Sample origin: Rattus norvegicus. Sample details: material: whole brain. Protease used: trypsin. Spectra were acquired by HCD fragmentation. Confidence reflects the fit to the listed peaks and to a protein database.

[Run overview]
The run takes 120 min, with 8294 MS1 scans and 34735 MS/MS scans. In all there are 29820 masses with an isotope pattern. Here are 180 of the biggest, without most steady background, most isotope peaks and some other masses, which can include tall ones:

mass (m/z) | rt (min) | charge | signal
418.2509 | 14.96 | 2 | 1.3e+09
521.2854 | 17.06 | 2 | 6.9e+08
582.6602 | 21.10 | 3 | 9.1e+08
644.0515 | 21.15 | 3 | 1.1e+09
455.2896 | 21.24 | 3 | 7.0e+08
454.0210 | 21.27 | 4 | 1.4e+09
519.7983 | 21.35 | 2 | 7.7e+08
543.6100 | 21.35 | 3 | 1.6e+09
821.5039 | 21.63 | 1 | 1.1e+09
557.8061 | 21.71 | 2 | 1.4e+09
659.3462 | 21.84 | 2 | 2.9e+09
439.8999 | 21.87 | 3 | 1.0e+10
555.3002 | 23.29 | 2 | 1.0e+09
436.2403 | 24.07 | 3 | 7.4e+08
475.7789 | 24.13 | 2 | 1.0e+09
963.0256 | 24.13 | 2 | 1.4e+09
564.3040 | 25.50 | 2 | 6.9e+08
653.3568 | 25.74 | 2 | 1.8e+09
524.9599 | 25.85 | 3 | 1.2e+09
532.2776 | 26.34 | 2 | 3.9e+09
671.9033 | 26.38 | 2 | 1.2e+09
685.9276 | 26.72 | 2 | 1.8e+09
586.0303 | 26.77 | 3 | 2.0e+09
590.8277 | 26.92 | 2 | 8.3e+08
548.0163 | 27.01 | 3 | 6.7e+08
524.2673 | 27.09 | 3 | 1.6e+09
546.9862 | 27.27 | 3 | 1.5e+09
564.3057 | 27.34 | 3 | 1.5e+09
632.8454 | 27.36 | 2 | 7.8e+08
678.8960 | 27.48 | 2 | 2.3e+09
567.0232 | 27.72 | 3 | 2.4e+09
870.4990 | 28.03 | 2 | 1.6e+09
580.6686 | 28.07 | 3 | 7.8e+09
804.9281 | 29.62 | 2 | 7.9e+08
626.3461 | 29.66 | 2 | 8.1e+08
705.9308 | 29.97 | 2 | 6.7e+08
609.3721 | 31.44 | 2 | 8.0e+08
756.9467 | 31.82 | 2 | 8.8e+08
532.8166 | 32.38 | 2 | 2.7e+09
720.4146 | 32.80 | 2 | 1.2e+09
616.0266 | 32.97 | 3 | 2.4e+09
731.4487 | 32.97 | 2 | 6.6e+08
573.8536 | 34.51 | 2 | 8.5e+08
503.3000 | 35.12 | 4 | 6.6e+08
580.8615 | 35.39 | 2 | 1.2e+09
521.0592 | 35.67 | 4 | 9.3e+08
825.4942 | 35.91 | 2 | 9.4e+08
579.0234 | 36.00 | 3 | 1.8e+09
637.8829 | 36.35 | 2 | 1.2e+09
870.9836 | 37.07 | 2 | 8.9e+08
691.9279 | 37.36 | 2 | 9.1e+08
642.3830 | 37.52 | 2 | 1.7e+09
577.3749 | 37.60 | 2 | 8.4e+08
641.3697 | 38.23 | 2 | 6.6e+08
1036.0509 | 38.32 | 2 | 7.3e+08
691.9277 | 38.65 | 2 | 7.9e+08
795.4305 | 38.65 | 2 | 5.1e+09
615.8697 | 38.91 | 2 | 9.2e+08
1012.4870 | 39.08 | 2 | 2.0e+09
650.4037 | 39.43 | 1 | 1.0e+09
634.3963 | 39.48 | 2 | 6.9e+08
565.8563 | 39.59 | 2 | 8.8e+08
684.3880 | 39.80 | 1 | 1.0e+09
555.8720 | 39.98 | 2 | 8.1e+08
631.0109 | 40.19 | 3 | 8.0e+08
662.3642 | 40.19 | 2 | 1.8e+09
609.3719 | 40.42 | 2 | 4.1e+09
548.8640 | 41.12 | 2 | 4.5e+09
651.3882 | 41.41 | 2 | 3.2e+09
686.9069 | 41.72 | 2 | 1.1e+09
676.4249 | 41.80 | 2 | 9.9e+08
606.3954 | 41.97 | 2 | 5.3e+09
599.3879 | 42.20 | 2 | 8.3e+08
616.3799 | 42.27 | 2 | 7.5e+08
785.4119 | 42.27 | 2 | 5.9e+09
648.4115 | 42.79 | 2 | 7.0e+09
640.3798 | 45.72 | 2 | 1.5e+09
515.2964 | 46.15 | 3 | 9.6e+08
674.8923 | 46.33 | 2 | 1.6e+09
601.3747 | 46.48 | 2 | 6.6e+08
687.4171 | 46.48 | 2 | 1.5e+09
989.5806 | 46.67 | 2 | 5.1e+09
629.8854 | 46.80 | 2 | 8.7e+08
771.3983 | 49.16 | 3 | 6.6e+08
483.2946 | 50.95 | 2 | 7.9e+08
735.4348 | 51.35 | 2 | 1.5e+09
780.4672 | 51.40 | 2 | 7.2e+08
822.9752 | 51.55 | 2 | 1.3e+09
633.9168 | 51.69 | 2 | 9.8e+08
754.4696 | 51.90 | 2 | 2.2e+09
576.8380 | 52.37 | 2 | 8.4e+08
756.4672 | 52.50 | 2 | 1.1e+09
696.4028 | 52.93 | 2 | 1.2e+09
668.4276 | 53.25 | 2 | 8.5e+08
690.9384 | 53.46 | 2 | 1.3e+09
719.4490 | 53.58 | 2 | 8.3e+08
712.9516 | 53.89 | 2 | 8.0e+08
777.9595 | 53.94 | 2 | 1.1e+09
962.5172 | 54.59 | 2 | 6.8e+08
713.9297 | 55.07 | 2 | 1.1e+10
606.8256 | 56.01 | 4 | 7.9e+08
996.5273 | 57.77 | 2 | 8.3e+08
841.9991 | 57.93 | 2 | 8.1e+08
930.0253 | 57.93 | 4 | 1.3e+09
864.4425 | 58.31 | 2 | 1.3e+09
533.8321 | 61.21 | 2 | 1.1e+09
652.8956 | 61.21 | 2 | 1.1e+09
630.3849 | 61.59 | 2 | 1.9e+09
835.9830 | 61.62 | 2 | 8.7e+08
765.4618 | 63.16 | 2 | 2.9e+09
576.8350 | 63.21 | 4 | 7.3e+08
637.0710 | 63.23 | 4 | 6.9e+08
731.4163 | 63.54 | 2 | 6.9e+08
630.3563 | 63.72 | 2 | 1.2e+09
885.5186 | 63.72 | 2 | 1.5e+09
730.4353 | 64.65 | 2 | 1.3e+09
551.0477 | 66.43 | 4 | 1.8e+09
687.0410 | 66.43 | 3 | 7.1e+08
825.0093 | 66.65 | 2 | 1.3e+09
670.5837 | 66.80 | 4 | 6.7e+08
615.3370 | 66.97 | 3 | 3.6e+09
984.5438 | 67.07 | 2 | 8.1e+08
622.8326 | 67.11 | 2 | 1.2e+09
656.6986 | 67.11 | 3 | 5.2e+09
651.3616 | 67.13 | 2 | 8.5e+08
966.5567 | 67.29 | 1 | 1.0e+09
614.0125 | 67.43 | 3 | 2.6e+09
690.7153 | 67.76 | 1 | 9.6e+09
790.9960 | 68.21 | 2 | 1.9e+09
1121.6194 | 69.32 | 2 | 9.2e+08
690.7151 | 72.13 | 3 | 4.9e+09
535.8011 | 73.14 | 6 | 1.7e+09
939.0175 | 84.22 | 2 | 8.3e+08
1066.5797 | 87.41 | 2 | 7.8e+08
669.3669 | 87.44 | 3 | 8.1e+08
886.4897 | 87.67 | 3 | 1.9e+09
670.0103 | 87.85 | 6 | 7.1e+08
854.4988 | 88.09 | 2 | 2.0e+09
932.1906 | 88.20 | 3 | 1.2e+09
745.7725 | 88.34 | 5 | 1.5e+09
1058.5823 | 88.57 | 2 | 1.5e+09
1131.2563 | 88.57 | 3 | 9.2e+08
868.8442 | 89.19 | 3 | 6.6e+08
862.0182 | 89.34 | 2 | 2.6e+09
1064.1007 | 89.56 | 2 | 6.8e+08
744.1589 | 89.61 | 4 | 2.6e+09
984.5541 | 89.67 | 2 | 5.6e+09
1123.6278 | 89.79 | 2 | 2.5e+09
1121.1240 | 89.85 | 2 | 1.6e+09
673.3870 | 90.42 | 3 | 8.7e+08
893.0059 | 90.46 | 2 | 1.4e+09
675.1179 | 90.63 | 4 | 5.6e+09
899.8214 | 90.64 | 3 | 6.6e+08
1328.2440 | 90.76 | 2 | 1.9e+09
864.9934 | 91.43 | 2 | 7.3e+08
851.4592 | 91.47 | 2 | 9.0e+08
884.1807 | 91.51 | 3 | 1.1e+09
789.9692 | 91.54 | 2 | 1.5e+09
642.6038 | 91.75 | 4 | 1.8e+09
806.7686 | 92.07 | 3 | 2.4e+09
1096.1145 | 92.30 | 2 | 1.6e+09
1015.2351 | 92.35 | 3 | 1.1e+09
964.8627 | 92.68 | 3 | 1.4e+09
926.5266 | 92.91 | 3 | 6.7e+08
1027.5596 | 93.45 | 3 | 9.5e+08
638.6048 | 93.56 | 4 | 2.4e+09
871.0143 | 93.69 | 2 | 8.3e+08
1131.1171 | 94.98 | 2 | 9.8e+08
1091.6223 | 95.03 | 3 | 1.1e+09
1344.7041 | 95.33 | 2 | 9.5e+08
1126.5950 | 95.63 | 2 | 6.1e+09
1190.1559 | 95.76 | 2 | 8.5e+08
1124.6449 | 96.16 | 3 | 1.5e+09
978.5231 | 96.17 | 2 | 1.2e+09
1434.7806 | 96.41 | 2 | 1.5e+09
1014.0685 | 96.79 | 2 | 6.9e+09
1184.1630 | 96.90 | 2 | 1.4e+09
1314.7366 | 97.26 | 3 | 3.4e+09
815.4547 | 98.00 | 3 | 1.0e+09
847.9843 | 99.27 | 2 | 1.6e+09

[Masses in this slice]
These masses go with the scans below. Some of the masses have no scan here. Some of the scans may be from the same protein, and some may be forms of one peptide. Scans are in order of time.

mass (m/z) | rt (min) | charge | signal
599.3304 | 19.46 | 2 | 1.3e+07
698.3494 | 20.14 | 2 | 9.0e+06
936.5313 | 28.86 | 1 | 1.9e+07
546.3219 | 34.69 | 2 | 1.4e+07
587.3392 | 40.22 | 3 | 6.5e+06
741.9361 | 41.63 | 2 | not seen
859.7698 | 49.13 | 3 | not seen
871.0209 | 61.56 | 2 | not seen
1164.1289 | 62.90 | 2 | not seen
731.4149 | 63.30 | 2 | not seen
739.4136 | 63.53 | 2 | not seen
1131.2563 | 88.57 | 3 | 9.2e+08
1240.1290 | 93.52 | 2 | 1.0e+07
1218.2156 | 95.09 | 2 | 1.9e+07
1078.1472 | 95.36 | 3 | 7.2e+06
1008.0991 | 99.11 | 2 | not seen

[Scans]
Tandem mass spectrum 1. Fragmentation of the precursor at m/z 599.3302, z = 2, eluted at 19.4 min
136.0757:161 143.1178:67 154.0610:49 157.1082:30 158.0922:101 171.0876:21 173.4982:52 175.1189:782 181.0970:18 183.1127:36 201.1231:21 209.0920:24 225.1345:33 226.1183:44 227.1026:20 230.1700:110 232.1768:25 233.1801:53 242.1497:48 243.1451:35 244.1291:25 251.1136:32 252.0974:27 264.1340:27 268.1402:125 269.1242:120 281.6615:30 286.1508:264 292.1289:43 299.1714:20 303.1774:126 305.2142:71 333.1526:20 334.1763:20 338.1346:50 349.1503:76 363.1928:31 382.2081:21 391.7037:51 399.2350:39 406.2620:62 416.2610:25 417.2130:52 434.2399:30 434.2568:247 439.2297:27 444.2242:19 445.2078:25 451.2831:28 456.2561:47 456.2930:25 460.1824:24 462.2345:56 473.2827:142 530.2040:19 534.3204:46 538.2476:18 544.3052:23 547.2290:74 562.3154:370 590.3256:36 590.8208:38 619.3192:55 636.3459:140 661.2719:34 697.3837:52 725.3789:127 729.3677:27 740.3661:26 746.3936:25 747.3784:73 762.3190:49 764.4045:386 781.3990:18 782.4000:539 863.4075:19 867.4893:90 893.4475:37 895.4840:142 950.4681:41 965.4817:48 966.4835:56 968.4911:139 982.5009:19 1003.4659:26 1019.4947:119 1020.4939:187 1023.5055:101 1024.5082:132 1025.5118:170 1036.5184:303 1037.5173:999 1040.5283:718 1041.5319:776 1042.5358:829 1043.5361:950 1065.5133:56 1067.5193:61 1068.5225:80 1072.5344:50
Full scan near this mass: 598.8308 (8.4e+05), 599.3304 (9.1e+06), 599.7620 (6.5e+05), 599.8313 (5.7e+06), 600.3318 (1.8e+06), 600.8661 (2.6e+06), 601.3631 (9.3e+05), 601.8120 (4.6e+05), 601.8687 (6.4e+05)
Proposed peptides:
- (tmtpro)-EQYGIQR (prob. 0.99)
From: Metabotropic glutamate receptor 1 (Grm1, P23385) (or a close relative)
Fragment assignments: y1 (175.12), y2 (303.18), y3 (416.26), y4 (473.28), y5 (636.35), y6 (764.40), b1 (434.26), b2 (562.32), b3 (725.38), b4 (782.40), b5 (895.48), y1-18 (157.11), y1-17 (158.09), y2-17 (286.15), y3-17 (399.24), y4-17 (456.26), y5-17 (619.32), y6-17 (747.38), b2-18 (544.31), a1 (406.26), a2 (534.32), a3 (697.38), a5 (867.49), p-18^2+ (590.33), p-17^2+ (590.82), int(GIQ) (299.17), int(YGI) (334.18), int(QYG) (349.15), int(QYGI) (462.23), Y immonium (136.08), tag ion (305.21)

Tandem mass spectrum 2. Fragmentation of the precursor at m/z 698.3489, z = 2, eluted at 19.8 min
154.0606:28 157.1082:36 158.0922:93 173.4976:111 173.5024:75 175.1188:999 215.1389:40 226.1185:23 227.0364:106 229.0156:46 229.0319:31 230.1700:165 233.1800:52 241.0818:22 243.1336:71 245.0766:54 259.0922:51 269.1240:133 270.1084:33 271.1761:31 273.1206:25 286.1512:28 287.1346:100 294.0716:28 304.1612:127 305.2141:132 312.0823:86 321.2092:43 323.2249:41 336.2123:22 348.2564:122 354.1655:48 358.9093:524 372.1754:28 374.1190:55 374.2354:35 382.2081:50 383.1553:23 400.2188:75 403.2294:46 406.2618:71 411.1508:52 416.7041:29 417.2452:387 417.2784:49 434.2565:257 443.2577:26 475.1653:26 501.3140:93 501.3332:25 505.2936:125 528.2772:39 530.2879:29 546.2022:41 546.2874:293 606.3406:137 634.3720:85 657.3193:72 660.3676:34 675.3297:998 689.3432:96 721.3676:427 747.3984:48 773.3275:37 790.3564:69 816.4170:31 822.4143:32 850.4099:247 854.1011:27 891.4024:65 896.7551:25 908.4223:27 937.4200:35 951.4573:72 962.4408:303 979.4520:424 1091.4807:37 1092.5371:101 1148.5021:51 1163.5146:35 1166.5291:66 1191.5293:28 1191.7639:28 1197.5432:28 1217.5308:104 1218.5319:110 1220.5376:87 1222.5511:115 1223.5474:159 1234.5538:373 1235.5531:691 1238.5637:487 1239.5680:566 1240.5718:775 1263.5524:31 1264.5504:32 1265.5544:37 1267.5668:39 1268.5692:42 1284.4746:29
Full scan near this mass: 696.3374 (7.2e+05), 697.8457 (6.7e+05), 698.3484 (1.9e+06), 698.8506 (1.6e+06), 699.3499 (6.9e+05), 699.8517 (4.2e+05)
Proposed peptides:
- (tmtpro)-EATDEELER (prob. 0.99)
From: Cullin-4A (Cul4a, B2RYJ3)
Fragment assignments: y1 (175.12), y2 (304.16), y3 (417.25), y4 (546.29), y5 (675.33), y6 (790.36), y7 (891.40), y8 (962.44), b1 (434.26), b2 (505.29), b3 (606.34), b4 (721.37), b5 (850.41), b6 (979.45), b7 (1092.54), y1-18 (157.11), y1-17 (158.09), y2-18 (286.15), y2-17 (287.13), y3-17 (400.22), y4-18 (528.28), y5-18 (657.32), y6-17 (773.33), a1 (406.26), a5 (822.41), a6 (951.46), p-18^2+ (689.34), int(EL-28) (215.14), int(EE-18) (241.08), int(EL) (243.13), int(DE) (245.08), int(EE) (259.09), int(EEL-18) (354.17), int(EEL) (372.18), int(DEE) (374.12), int(TDEE) (475.17), tag ion (305.21)

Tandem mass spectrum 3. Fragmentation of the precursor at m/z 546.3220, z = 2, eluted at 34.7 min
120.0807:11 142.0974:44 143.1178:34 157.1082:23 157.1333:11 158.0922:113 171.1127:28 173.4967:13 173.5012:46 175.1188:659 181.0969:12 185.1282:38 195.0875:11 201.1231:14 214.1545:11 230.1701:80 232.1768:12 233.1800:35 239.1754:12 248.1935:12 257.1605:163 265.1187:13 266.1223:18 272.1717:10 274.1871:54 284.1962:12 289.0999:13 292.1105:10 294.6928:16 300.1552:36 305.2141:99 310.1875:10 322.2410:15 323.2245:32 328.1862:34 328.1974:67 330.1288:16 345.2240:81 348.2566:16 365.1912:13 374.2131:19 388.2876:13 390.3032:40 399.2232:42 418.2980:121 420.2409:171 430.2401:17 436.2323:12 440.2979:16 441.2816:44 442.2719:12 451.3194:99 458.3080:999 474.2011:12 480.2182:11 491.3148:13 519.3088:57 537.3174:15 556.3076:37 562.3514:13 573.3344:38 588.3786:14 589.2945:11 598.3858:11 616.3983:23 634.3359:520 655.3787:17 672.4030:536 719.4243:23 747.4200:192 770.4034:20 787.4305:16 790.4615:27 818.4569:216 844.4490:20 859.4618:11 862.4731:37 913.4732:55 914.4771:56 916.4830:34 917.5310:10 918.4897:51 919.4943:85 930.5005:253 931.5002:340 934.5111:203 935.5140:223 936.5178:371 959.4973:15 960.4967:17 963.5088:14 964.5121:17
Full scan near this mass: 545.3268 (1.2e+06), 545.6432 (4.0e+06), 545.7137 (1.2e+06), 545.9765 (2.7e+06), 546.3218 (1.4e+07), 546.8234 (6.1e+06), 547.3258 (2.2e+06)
Proposed peptides: no peptide assigned

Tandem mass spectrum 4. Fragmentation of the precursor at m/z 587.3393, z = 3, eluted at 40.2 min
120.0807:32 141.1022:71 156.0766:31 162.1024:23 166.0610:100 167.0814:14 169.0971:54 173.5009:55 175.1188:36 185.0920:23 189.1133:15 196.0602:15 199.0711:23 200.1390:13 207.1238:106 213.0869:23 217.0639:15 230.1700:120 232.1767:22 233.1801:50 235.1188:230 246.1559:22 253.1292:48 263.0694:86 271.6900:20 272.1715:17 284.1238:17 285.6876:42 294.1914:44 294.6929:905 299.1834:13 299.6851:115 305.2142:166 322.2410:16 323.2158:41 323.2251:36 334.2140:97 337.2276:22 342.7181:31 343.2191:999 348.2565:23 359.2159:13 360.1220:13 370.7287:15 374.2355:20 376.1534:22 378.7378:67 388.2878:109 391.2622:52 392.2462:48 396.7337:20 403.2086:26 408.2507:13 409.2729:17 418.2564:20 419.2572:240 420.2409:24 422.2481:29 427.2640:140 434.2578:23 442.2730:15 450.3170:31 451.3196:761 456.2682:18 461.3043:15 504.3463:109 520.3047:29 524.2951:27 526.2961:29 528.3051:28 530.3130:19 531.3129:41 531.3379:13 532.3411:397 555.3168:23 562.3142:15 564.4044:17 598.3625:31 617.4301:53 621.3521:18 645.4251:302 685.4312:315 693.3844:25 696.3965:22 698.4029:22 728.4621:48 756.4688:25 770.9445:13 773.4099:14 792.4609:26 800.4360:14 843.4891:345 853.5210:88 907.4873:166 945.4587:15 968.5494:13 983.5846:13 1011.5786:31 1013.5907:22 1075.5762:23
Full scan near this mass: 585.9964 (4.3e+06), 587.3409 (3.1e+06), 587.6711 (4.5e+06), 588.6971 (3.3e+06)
Proposed peptides:
- (tmtpro)-NLLM(ox)DPAPHK(tmtpro) (prob. 0.99)
From: Microtubule-associated protein 1S (Map1s, P0C5W1)
Fragment assignments: y1 (451.32), y2^2+ (294.69), y3 (685.43), y3^2+ (343.22), y4 (756.47), y4^2+ (378.74), y5 (853.52), y5^2+ (427.26), y6 (968.55), b1 (419.26), b2 (532.34), b3 (645.43), b4 (792.46), b5 (907.49), b7 (1075.58), b4-64 (728.46), b5-64 (843.49), b7-64 (1011.58), a1 (391.26), a2 (504.35), a3 (617.43), int(PA-28) (141.10), int(PA) (169.10), int(DP-28) (185.09), int(PH-28) (207.12), int(DP) (213.09), int(PH) (235.12), int(M(ox)D) (263.07), int(DPA) (284.12), int(M(ox)DP) (360.12), int(LM(ox)D) (376.15), int(PAPH) (403.21), tag ion (305.21)

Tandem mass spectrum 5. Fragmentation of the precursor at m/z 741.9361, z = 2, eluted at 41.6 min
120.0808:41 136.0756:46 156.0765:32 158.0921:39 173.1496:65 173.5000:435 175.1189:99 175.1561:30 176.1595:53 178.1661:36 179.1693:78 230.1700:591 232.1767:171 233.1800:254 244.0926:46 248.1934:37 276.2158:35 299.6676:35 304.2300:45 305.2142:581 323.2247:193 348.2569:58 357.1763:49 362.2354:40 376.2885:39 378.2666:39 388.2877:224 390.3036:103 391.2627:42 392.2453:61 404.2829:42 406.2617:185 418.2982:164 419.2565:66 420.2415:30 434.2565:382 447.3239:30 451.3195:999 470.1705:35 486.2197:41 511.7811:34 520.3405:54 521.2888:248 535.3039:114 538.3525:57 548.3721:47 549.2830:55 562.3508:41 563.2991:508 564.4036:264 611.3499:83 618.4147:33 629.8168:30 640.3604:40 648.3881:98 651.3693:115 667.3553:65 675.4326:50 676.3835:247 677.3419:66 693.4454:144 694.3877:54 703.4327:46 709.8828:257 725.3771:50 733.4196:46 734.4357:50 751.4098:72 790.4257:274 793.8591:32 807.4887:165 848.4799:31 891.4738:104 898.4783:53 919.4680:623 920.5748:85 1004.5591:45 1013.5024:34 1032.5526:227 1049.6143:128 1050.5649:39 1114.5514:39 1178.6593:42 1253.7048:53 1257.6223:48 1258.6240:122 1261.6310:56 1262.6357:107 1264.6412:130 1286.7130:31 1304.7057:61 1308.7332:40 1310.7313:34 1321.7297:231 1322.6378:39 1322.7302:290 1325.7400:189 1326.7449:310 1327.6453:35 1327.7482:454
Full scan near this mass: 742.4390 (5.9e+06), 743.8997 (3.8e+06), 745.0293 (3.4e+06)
Proposed peptides:
- (tmtpro)-EEINELK(tmtpro) (prob. 0.98)
From: Coiled-coil domain-containing protein 141 (Ccdc141, D3ZEY0)
Fragment assignments: y1 (451.32), y2 (564.40), y3 (693.45), y4 (807.49), y5 (920.57), y6 (1049.61), b1 (434.26), b2 (563.30), b3 (676.38), b4 (790.43), b5 (919.47), b6 (1032.55), y3-18 (675.43), a1 (406.26), a2 (535.30), a3 (648.39), a5 (891.47), a6 (1004.56), p-17^2+ (733.42), int(EIN) (357.18), int(EINE) (486.22), tag ion (305.21)

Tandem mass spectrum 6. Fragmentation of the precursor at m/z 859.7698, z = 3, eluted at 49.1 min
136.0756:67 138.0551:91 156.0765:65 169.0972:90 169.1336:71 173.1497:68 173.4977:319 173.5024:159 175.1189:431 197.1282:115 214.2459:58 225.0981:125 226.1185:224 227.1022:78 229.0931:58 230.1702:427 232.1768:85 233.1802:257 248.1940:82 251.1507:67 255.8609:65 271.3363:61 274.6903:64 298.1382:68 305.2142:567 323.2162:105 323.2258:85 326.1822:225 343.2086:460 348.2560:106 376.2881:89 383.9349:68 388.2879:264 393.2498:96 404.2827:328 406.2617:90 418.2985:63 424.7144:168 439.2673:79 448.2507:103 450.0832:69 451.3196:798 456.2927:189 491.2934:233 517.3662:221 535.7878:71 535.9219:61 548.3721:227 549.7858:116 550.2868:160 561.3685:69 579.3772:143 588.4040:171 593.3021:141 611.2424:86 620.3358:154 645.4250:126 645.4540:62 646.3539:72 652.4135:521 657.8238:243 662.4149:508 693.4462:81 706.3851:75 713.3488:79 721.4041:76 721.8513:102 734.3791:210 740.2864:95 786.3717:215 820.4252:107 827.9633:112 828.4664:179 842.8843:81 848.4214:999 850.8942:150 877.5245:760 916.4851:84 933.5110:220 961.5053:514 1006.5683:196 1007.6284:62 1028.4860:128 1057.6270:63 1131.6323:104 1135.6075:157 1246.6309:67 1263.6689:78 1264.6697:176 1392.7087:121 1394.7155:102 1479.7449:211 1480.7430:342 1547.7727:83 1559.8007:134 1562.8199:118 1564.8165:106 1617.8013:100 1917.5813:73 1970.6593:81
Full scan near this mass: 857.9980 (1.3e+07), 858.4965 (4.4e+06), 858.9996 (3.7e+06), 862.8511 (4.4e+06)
Proposed peptides:
- (tmtpro)-WENNIHSEQEEPQPVLPAR (prob. 0.99)
From: Transmembrane protein 132B (Tmem132b, A0A0G2K3D9)
Fragment assignments: y1 (175.12), y3 (343.21), y4 (456.29), y6 (652.41), y8 (877.52), y8^2+ (439.27), y9 (1006.57), y10 (1135.61), y11 (1263.67), y12 (1392.71), y13 (1479.74), b1 (491.29), b2 (620.34), b3 (734.38), b4 (848.42), b5 (961.51), b6^2+ (549.79), b7^2+ (593.30), b8^2+ (657.82), b9^2+ (721.85), b10^2+ (786.37), b11^2+ (850.89), y3-17 (326.18), y11-17 (1246.63), a3 (706.39), a4 (820.43), a5 (933.51), tag ion (305.21), y13 M+1 (1480.74)

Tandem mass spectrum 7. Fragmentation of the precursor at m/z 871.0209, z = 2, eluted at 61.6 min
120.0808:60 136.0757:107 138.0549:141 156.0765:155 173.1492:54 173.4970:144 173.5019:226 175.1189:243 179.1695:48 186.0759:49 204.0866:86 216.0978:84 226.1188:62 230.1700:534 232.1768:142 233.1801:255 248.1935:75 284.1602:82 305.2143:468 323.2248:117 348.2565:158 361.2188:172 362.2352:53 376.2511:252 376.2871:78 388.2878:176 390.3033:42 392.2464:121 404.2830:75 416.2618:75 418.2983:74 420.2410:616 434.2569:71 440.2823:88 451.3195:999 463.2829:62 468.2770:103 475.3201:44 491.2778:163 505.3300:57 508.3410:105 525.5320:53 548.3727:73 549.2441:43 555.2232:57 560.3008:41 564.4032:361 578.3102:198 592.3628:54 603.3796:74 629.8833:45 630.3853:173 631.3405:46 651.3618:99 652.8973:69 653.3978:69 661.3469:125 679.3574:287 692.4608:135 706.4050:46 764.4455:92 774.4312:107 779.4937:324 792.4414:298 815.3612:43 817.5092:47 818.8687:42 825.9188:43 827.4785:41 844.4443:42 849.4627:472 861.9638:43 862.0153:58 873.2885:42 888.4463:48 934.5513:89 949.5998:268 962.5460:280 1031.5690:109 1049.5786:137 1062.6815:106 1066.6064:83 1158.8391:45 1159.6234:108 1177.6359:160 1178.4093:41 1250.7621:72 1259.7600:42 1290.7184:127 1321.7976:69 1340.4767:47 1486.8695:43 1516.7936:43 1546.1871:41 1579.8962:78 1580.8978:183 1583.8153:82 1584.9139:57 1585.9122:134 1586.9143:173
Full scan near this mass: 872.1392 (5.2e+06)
Proposed peptides:
- (tmtpro)-DASTLGLSQIK(tmtpro) (prob. 0.99)
From: Dual E2 ubiquitin-conjugating enzyme/E3 ubiquitin-protein ligase BIRC6 (Birc6, A0A0G2JZ53)
Fragment assignments: y1 (451.32), y2 (564.40), y3 (692.46), y4 (779.49), y6 (949.60), y7 (1062.68), y9 (1250.76), y10 (1321.80), b1 (420.24), b2 (491.28), b3 (578.31), b4 (679.36), b5 (792.44), b6 (849.46), b7 (962.55), b8 (1049.58), b9 (1177.64), b10 (1290.72), b3-18 (560.30), b4-18 (661.35), b5-18 (774.43), b8-18 (1031.57), b9-18 (1159.62), a1 (392.25), a2 (463.28), a4 (651.36), a5 (764.45), a7 (934.55), p-18^2+ (862.02), int(SQ) (216.10), tag ion (305.21)

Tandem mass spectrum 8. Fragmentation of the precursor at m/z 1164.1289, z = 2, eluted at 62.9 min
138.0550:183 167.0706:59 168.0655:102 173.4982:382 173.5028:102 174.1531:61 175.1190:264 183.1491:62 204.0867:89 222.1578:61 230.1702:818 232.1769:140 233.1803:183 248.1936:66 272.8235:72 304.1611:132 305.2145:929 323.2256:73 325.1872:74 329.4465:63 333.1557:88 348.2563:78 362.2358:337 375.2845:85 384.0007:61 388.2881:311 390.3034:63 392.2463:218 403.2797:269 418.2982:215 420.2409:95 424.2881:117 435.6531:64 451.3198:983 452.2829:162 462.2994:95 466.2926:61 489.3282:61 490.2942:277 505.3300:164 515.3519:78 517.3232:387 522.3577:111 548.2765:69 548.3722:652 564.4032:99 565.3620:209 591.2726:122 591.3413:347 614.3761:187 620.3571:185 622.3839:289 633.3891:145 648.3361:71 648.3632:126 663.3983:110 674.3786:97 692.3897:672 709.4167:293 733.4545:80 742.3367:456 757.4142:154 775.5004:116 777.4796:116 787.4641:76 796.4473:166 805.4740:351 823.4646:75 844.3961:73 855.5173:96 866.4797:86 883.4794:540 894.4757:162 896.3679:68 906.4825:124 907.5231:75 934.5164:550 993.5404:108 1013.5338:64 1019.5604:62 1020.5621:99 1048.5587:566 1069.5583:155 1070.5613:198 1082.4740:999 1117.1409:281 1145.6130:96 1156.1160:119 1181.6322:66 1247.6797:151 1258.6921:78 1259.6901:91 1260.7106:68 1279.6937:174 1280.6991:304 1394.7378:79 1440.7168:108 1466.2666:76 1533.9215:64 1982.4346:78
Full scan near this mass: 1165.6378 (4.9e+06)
Proposed peptides:
- (tmtpro)-GQTTIENPLWSSSGNK(tmtpro) (prob. 0.99)
From: MAM domain-containing glycosylphosphatidylinositol anchor protein 2 (Mdga2, P60756)
Fragment assignments: y1 (451.32), y2 (565.36), y3 (622.38), y4 (709.42), y5 (796.45), y6 (883.48), y7 (1069.56), y9 (1279.69), b1 (362.24), b2 (490.29), b3 (591.34), b4 (692.39), b5 (805.47), b6 (934.52), b7 (1048.56), b8 (1145.61), b9 (1258.69), b4-18 (674.38), b5-18 (787.46), a2 (462.30), a5 (777.48), a7 (1020.56), int(NPL) (325.19), tag ion (305.21), y7 M+1 (1070.56), b9 M+1 (1259.69)

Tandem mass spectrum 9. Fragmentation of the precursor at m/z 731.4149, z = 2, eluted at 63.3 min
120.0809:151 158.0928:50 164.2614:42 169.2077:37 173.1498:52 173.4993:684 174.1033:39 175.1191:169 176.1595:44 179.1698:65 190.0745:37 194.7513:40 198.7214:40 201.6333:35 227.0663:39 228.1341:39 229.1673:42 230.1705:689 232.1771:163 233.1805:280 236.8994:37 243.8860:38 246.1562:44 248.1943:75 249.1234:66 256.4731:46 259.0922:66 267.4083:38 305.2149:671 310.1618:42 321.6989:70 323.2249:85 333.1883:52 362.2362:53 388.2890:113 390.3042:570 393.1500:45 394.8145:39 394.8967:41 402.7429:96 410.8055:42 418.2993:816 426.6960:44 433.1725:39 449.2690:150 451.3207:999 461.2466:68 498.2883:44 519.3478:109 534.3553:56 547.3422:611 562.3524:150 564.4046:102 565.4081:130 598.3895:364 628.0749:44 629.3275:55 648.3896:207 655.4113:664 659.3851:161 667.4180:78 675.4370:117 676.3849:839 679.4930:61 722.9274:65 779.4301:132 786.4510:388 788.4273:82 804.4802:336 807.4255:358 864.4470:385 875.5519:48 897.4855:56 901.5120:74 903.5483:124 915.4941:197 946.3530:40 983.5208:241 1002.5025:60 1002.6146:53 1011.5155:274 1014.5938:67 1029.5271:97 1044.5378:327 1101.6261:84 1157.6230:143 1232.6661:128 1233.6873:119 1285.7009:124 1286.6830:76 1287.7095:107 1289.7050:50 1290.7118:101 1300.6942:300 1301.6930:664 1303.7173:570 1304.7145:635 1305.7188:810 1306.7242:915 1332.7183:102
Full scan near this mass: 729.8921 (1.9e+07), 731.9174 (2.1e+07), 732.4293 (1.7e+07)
Proposed peptides:
- (tmtpro)-LEEMGFK(tmtpro) (prob. 0.90)
- (tmtpro)-IEEMGFK(tmtpro) (prob. 0.10)
I/L variants: identical fragment masses.
From: Septin-11 (Septin11, B3GNI6)
Fragment assignments for the leading candidate: y1 (451.32), y2 (598.39), y3 (655.41), y4 (786.45), y5 (915.49), y6 (1044.54), b1 (418.30), b2 (547.34), b3 (676.38), b4 (807.43), b5 (864.45), b6 (1011.52), y5-18 (897.49), a1 (390.30), a2 (519.35), a3 (648.39), a4 (779.43), a6 (983.52), F immonium (120.08), tag ion (305.21)

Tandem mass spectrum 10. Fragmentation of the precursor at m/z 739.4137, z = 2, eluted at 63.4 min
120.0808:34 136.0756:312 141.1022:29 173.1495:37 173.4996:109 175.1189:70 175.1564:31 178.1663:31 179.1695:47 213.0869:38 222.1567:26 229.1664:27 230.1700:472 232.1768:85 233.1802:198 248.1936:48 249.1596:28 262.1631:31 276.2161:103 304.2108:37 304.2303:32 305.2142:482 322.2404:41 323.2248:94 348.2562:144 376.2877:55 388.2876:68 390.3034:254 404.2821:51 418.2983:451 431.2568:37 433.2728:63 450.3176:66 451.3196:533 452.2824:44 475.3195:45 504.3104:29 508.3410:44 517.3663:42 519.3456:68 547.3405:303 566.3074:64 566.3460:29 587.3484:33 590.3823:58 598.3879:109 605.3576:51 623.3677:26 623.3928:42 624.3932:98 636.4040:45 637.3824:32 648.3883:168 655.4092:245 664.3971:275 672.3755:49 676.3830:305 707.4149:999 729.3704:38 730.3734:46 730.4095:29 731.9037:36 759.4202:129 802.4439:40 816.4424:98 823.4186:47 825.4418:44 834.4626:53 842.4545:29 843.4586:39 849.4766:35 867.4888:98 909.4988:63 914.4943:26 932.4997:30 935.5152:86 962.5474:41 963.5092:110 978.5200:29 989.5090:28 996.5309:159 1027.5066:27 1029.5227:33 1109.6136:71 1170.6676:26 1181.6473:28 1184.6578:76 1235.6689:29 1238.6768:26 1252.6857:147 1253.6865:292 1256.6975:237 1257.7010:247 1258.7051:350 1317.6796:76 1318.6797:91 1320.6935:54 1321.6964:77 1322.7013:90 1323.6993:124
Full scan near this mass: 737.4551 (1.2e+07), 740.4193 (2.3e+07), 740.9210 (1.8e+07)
Against scan 9, this peptide measures about 16.00 Da heavier. Shared peaks include that scan's b1, b2, b3, y1, y2 and y3. Moved by the same mass: scan 9's b4 to 823.42, b6 to 1027.51, y4 to 802.44.
Proposed peptides:
- (tmtpro)-LEEM(ox)GFK(tmtpro) (prob. 0.90)
- (tmtpro)-IEEM(ox)GFK(tmtpro) (prob. 0.10)
I/L variants: identical fragment masses.
From: Septin-11 (Septin11, B3GNI6)
Fragment assignments for the leading candidate: y1 (451.32), y2 (598.39), y3 (655.41), y4 (802.44), b1 (418.30), b2 (547.34), b3 (676.38), b4 (823.42), b6 (1027.51), y5-64 (867.49), y6-64 (996.53), b4-64 (759.42), b5-64 (816.44), b6-64 (963.51), a1 (390.30), a2 (519.35), a3 (648.39), p-64^2+ (707.41), p-18^2+ (730.41), F immonium (120.08), tag ion (305.21)

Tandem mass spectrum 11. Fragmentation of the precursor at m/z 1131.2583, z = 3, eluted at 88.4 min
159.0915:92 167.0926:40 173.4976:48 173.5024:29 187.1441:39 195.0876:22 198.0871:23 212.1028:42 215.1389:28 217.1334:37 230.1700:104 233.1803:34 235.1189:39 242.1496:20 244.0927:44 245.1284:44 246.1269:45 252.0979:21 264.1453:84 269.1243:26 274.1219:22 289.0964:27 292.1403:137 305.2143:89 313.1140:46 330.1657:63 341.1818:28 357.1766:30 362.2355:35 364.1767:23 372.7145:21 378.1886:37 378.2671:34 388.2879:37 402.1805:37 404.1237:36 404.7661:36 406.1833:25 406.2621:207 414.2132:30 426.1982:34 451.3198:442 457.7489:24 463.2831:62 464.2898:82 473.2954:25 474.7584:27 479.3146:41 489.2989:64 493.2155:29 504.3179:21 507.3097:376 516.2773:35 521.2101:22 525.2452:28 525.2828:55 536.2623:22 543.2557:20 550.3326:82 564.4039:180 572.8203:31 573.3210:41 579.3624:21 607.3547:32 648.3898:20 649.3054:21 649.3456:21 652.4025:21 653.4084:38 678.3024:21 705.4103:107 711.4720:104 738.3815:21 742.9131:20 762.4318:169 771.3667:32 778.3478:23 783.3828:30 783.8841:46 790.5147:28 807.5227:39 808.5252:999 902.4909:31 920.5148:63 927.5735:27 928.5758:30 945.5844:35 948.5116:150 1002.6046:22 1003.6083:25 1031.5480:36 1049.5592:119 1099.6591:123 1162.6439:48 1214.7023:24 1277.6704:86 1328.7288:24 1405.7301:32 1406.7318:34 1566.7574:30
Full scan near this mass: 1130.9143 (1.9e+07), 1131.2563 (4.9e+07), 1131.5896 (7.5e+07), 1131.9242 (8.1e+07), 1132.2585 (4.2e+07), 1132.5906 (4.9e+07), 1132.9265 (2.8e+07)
Proposed peptides:
- (tmtpro)-TTPTGWTLDQC(cam)IQTGVDNPGHPFIK(tmtpro) (prob. 0.99)
From: Creatine kinase U-type, mitochondrial (Ckmt1, P25809)
Fragment assignments: y1 (451.32), y2 (564.40), y3 (711.47), y4 (808.53), y4^2+ (404.77), y5 (945.58), y5^2+ (473.30), y6 (1002.60), y7 (1099.66), y7^2+ (550.33), y8^2+ (607.35), y9 (1328.73), y11^2+ (742.91), b1 (406.26), b2 (507.31), b4 (705.41), b5 (762.43), b6 (948.51), b7 (1049.56), b8 (1162.64), b9 (1277.67), b10 (1405.73), y4-18 (790.51), b2-18 (489.30), b7-18 (1031.55), a1 (378.27), a2 (479.31), a6 (920.51), int(GH-28) (167.09), int(TL-28) (187.14), int(GH) (195.09), int(NP) (212.10), int(TL) (215.14), int(PF-28) (217.13), int(HP) (235.12), int(IQ) (242.15), int(DQ) (244.09), int(PF) (245.13), int(C(cam)I-28) (246.13), int(NPG) (269.12), int(C(cam)I) (274.12), int(QC(cam)) (289.10), int(PGH) (292.14), int(TLD) (330.17), int(LDQ) (357.18), int(QC(cam)I) (402.18), int(DQC(cam)) (404.12), int(NPGH) (406.18), int(VDNP) (426.20), int(PGHPF) (536.26), int(PTGWT) (543.26), int(PGHPFI) (649.35), W immonium (159.09), tag ion (305.21), y6 M+1 (1003.61), b10 M+1 (1406.73)

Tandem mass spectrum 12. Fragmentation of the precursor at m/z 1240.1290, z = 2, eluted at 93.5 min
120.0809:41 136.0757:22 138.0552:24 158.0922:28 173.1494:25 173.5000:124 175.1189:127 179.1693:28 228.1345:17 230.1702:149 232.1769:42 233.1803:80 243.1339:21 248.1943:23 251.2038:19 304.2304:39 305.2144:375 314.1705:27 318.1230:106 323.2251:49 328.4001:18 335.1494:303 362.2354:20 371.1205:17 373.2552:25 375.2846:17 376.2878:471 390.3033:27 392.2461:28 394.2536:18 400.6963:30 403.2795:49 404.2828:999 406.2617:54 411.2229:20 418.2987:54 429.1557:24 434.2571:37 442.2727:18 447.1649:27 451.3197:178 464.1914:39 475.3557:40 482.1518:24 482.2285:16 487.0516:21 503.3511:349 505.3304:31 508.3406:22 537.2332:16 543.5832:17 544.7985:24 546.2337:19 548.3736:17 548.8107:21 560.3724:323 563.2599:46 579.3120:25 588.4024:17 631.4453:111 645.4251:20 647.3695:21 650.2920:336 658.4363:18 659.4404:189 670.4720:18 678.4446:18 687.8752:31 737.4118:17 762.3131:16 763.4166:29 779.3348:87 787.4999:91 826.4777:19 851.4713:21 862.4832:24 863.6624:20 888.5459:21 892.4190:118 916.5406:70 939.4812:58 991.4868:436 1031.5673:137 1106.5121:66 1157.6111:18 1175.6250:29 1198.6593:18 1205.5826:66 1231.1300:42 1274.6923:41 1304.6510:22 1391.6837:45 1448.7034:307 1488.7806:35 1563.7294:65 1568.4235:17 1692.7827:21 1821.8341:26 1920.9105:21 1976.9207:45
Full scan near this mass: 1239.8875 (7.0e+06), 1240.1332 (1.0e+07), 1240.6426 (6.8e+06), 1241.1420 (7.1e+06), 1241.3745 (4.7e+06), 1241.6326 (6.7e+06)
Proposed peptides:
- (tmtpro)-VVGVQEDGSVVDVLESVEC(cam)R (prob. 0.90)
From: Transmembrane protein 132B (Tmem132b, A0A0G2K3D9)
Fragment assignments: y1 (175.12), y2 (335.15), y3 (464.19), y4 (563.26), y5 (650.29), y6 (779.33), y7 (892.42), y8 (991.49), y9 (1106.51), y10 (1205.58), y11 (1304.65), y12 (1391.68), y13 (1448.70), y14 (1563.73), y15 (1692.78), y18 (1976.92), b1 (404.28), b2 (503.35), b3 (560.37), b4 (659.44), b5 (787.50), b6 (916.54), b7 (1031.57), b9 (1175.63), b10 (1274.69), b12 (1488.78), y1-17 (158.09), y2-17 (318.12), y3-17 (447.16), y4-17 (546.23), y6-17 (762.31), b9-18 (1157.61), a1 (376.29), a2 (475.36), a4 (631.45), a6 (888.55), p-18^2+ (1231.13), int(VQ) (228.13), int(LE) (243.13), int(VVD) (314.17), tag ion (305.21)

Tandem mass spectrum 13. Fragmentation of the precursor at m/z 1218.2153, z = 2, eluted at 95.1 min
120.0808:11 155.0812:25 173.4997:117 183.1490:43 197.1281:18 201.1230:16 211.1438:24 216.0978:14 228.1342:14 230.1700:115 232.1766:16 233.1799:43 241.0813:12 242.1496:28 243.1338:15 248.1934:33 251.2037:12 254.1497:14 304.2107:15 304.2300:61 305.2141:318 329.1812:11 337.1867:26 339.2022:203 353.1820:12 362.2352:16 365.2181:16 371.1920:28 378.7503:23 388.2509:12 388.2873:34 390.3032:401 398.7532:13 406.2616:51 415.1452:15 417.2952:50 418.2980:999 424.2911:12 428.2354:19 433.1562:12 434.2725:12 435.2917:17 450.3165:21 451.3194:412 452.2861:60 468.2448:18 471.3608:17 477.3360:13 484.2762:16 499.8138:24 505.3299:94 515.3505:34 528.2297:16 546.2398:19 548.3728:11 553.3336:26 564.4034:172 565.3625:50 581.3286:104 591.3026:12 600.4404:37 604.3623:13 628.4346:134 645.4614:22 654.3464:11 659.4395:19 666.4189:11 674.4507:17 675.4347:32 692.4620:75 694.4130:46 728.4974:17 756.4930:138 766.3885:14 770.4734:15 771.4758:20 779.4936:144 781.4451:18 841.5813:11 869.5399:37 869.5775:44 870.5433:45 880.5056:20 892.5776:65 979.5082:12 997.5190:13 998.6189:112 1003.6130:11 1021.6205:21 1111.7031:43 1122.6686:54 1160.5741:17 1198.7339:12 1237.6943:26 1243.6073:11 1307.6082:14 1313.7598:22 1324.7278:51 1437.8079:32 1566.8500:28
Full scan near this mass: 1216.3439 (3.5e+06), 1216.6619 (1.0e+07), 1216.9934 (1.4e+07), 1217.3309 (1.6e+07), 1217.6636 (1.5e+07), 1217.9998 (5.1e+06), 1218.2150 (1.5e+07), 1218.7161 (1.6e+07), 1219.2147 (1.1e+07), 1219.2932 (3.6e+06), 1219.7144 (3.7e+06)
Proposed peptides:
- (tmtpro)-LPLQIEISDTELSQIK(tmtpro) (prob. 0.99)
From: Transmembrane protein 132B (Tmem132b, A0A0G2K3D9)
Fragment assignments: y1 (451.32), y2 (564.40), y3 (692.46), y4 (779.49), y5 (892.58), y6 (1021.62), y7 (1122.67), y8 (1237.69), y9 (1324.73), y10 (1437.81), y11 (1566.85), b1 (418.30), b2 (515.35), b3 (628.43), b4 (756.49), b5 (869.58), b6 (998.62), b7 (1111.70), b8 (1198.73), b9 (1313.76), y3-18 (674.45), y3-17 (675.43), y6-18 (1003.61), a1 (390.30), a3 (600.44), a4 (728.50), a5 (841.58), int(PL-28) (183.15), int(IS) (201.12), int(PL) (211.14), int(SQ) (216.10), int(LQ) (242.15), int(IE) (243.13), int(LSQ) (329.18), int(PLQ) (339.20), int(QIE-18) (353.18), int(QIE) (371.19), int(SDTE) (433.16), int(PLQI) (452.29), int(LQIE) (484.28), int(PLQIE) (581.33), int(PLQIEI) (694.41), tag ion (305.21)

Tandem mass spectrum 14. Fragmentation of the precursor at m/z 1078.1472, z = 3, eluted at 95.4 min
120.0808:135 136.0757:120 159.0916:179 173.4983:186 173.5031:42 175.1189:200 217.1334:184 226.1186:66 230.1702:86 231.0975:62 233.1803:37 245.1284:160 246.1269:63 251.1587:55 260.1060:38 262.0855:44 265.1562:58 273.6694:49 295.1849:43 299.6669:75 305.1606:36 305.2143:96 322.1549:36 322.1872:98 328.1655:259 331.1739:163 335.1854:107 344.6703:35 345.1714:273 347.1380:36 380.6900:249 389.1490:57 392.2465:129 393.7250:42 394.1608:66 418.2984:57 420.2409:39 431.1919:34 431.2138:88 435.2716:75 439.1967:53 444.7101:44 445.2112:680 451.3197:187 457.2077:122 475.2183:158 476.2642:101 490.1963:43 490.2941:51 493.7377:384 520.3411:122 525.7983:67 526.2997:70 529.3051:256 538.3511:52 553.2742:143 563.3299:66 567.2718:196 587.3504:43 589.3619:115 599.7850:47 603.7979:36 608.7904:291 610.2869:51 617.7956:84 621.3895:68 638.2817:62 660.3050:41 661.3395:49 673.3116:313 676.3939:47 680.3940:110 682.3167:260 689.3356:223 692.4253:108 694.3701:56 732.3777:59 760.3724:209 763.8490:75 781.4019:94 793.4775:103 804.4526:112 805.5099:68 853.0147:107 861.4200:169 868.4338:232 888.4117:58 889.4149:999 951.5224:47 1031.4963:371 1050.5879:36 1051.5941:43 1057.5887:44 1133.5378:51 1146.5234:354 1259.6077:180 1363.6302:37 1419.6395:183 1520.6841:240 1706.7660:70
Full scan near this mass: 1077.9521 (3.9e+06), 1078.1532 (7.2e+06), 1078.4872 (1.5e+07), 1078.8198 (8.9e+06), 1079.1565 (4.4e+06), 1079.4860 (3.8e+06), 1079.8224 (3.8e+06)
Proposed peptides:
- (tmtpro)-SHC(cam)AEPFTEYWTC(cam)LDYSSMQLFR (prob. 0.90)
From: NADH dehydrogenase [ubiquinone] 1 alpha subcomplex subunit 8 (Ndufa8, F7EXQ7)
Fragment assignments: y1 (175.12), y2 (322.19), y3 (435.27), y4 (563.33), y5 (694.37), y6 (781.40), y7 (868.43), y8 (1031.50), y9 (1146.52), y10 (1259.61), y11 (1419.64), y12 (1520.68), y13 (1706.77), b1 (392.25), b2 (529.31), b2^2+ (265.16), b3 (689.34), b3^2+ (345.17), b4 (760.37), b4^2+ (380.69), b5 (889.41), b5^2+ (445.21), b6^2+ (493.74), b7 (1133.54), b7^2+ (567.27), b8^2+ (617.80), b9 (1363.63), b9^2+ (682.32), b10^2+ (763.85), y2-17 (305.16), b8-18^2+ (608.79), b9-18^2+ (673.31), a3 (661.34), a4 (732.38), a5 (861.42), int(PF-28) (217.13), int(TE) (231.10), int(PF) (245.13), int(MQ) (260.11), int(TC(cam)) (262.09), int(SMQ) (347.14), int(C(cam)LD) (389.15), int(TEY) (394.16), int(EPFT) (475.22), int(TC(cam)LD) (490.20), int(PFTEY) (638.28), F immonium (120.08), Y immonium (136.08), W immonium (159.09), tag ion (305.21)

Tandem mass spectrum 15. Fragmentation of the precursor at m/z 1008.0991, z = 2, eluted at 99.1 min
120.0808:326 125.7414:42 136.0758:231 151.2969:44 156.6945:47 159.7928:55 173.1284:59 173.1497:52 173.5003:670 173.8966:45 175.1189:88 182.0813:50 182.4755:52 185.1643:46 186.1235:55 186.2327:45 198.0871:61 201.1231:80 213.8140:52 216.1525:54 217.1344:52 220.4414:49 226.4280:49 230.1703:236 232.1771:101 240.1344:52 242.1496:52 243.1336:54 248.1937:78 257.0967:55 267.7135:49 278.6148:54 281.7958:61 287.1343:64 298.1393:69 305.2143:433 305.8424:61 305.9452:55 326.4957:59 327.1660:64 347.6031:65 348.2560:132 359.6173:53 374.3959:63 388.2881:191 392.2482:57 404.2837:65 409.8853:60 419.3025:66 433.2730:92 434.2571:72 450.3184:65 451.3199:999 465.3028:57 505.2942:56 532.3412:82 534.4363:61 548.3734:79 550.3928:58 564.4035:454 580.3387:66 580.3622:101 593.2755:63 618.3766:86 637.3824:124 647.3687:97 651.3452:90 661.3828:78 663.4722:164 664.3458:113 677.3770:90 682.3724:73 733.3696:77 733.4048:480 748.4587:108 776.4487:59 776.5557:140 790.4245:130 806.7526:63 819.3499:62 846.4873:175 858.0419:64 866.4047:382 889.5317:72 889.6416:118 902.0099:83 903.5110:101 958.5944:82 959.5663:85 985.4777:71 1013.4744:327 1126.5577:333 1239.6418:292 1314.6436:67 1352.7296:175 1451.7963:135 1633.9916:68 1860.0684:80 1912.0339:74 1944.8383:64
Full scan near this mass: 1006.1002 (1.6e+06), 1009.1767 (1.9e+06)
Proposed peptides:
- (tmtpro)-TEESDFLLLVLK(tmtpro) (prob. 0.99)
From: RNA helicase (Dhx57, A0A0G2JZH9)
Fragment assignments: y1 (451.32), y2 (564.40), y3 (663.47), y4 (776.56), y5 (889.64), b3 (664.35), b5 (866.40), b6 (1013.47), b7 (1126.56), b8 (1239.64), b9 (1352.73), b10 (1451.80), b4-18 (733.37), a6 (985.48), F immonium (120.08), tag ion (305.21)

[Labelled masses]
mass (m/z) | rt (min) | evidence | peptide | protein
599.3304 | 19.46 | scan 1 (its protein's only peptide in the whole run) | (tmtpro)-EQYGIQR | Grm1 (or a close relative) (rests on one peptide)
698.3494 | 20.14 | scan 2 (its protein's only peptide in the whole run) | (tmtpro)-EATDEELER | Cul4a (rests on one peptide)
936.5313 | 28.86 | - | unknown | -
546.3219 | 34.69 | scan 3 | unknown | -
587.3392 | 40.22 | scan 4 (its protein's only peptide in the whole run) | (tmtpro)-NLLM(ox)DPAPHK(tmtpro) | Map1s (rests on one peptide)
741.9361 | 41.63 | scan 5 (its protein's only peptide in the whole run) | (tmtpro)-EEINELK(tmtpro) | Ccdc141 (rests on one peptide)
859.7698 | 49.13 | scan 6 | (tmtpro)-WENNIHSEQEEPQPVLPAR | Tmem132b
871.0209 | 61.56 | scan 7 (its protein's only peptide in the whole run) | (tmtpro)-DASTLGLSQIK(tmtpro) | Birc6 (rests on one peptide)
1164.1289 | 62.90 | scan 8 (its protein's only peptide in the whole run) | (tmtpro)-GQTTIENPLWSSSGNK(tmtpro) | Mdga2 (rests on one peptide)
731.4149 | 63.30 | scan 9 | (tmtpro)-LEEMGFK(tmtpro) | Septin11
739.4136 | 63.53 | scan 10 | (tmtpro)-LEEM(ox)GFK(tmtpro) | Septin11
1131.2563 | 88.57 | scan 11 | (tmtpro)-TTPTGWTLDQC(cam)IQTGVDNPGHPFIK(tmtpro) | Ckmt1
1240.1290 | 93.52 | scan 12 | (tmtpro)-VVGVQEDGSVVDVLESVEC(cam)R | Tmem132b
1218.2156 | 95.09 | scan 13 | (tmtpro)-LPLQIEISDTELSQIK(tmtpro) | Tmem132b
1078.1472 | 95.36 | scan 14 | (tmtpro)-SHC(cam)AEPFTEYWTC(cam)LDYSSMQLFR | Ndufa8
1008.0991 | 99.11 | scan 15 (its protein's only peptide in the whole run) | (tmtpro)-TEESDFLLLVLK(tmtpro) | Dhx57 (rests on one peptide)

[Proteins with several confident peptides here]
- Scans 6, 12 and 13: 3 peptides of Transmembrane protein 132B (Tmem132b, A0A0G2K3D9). These scans cover residues 241-259, 450-469 and 520-535 of its 1078 residues.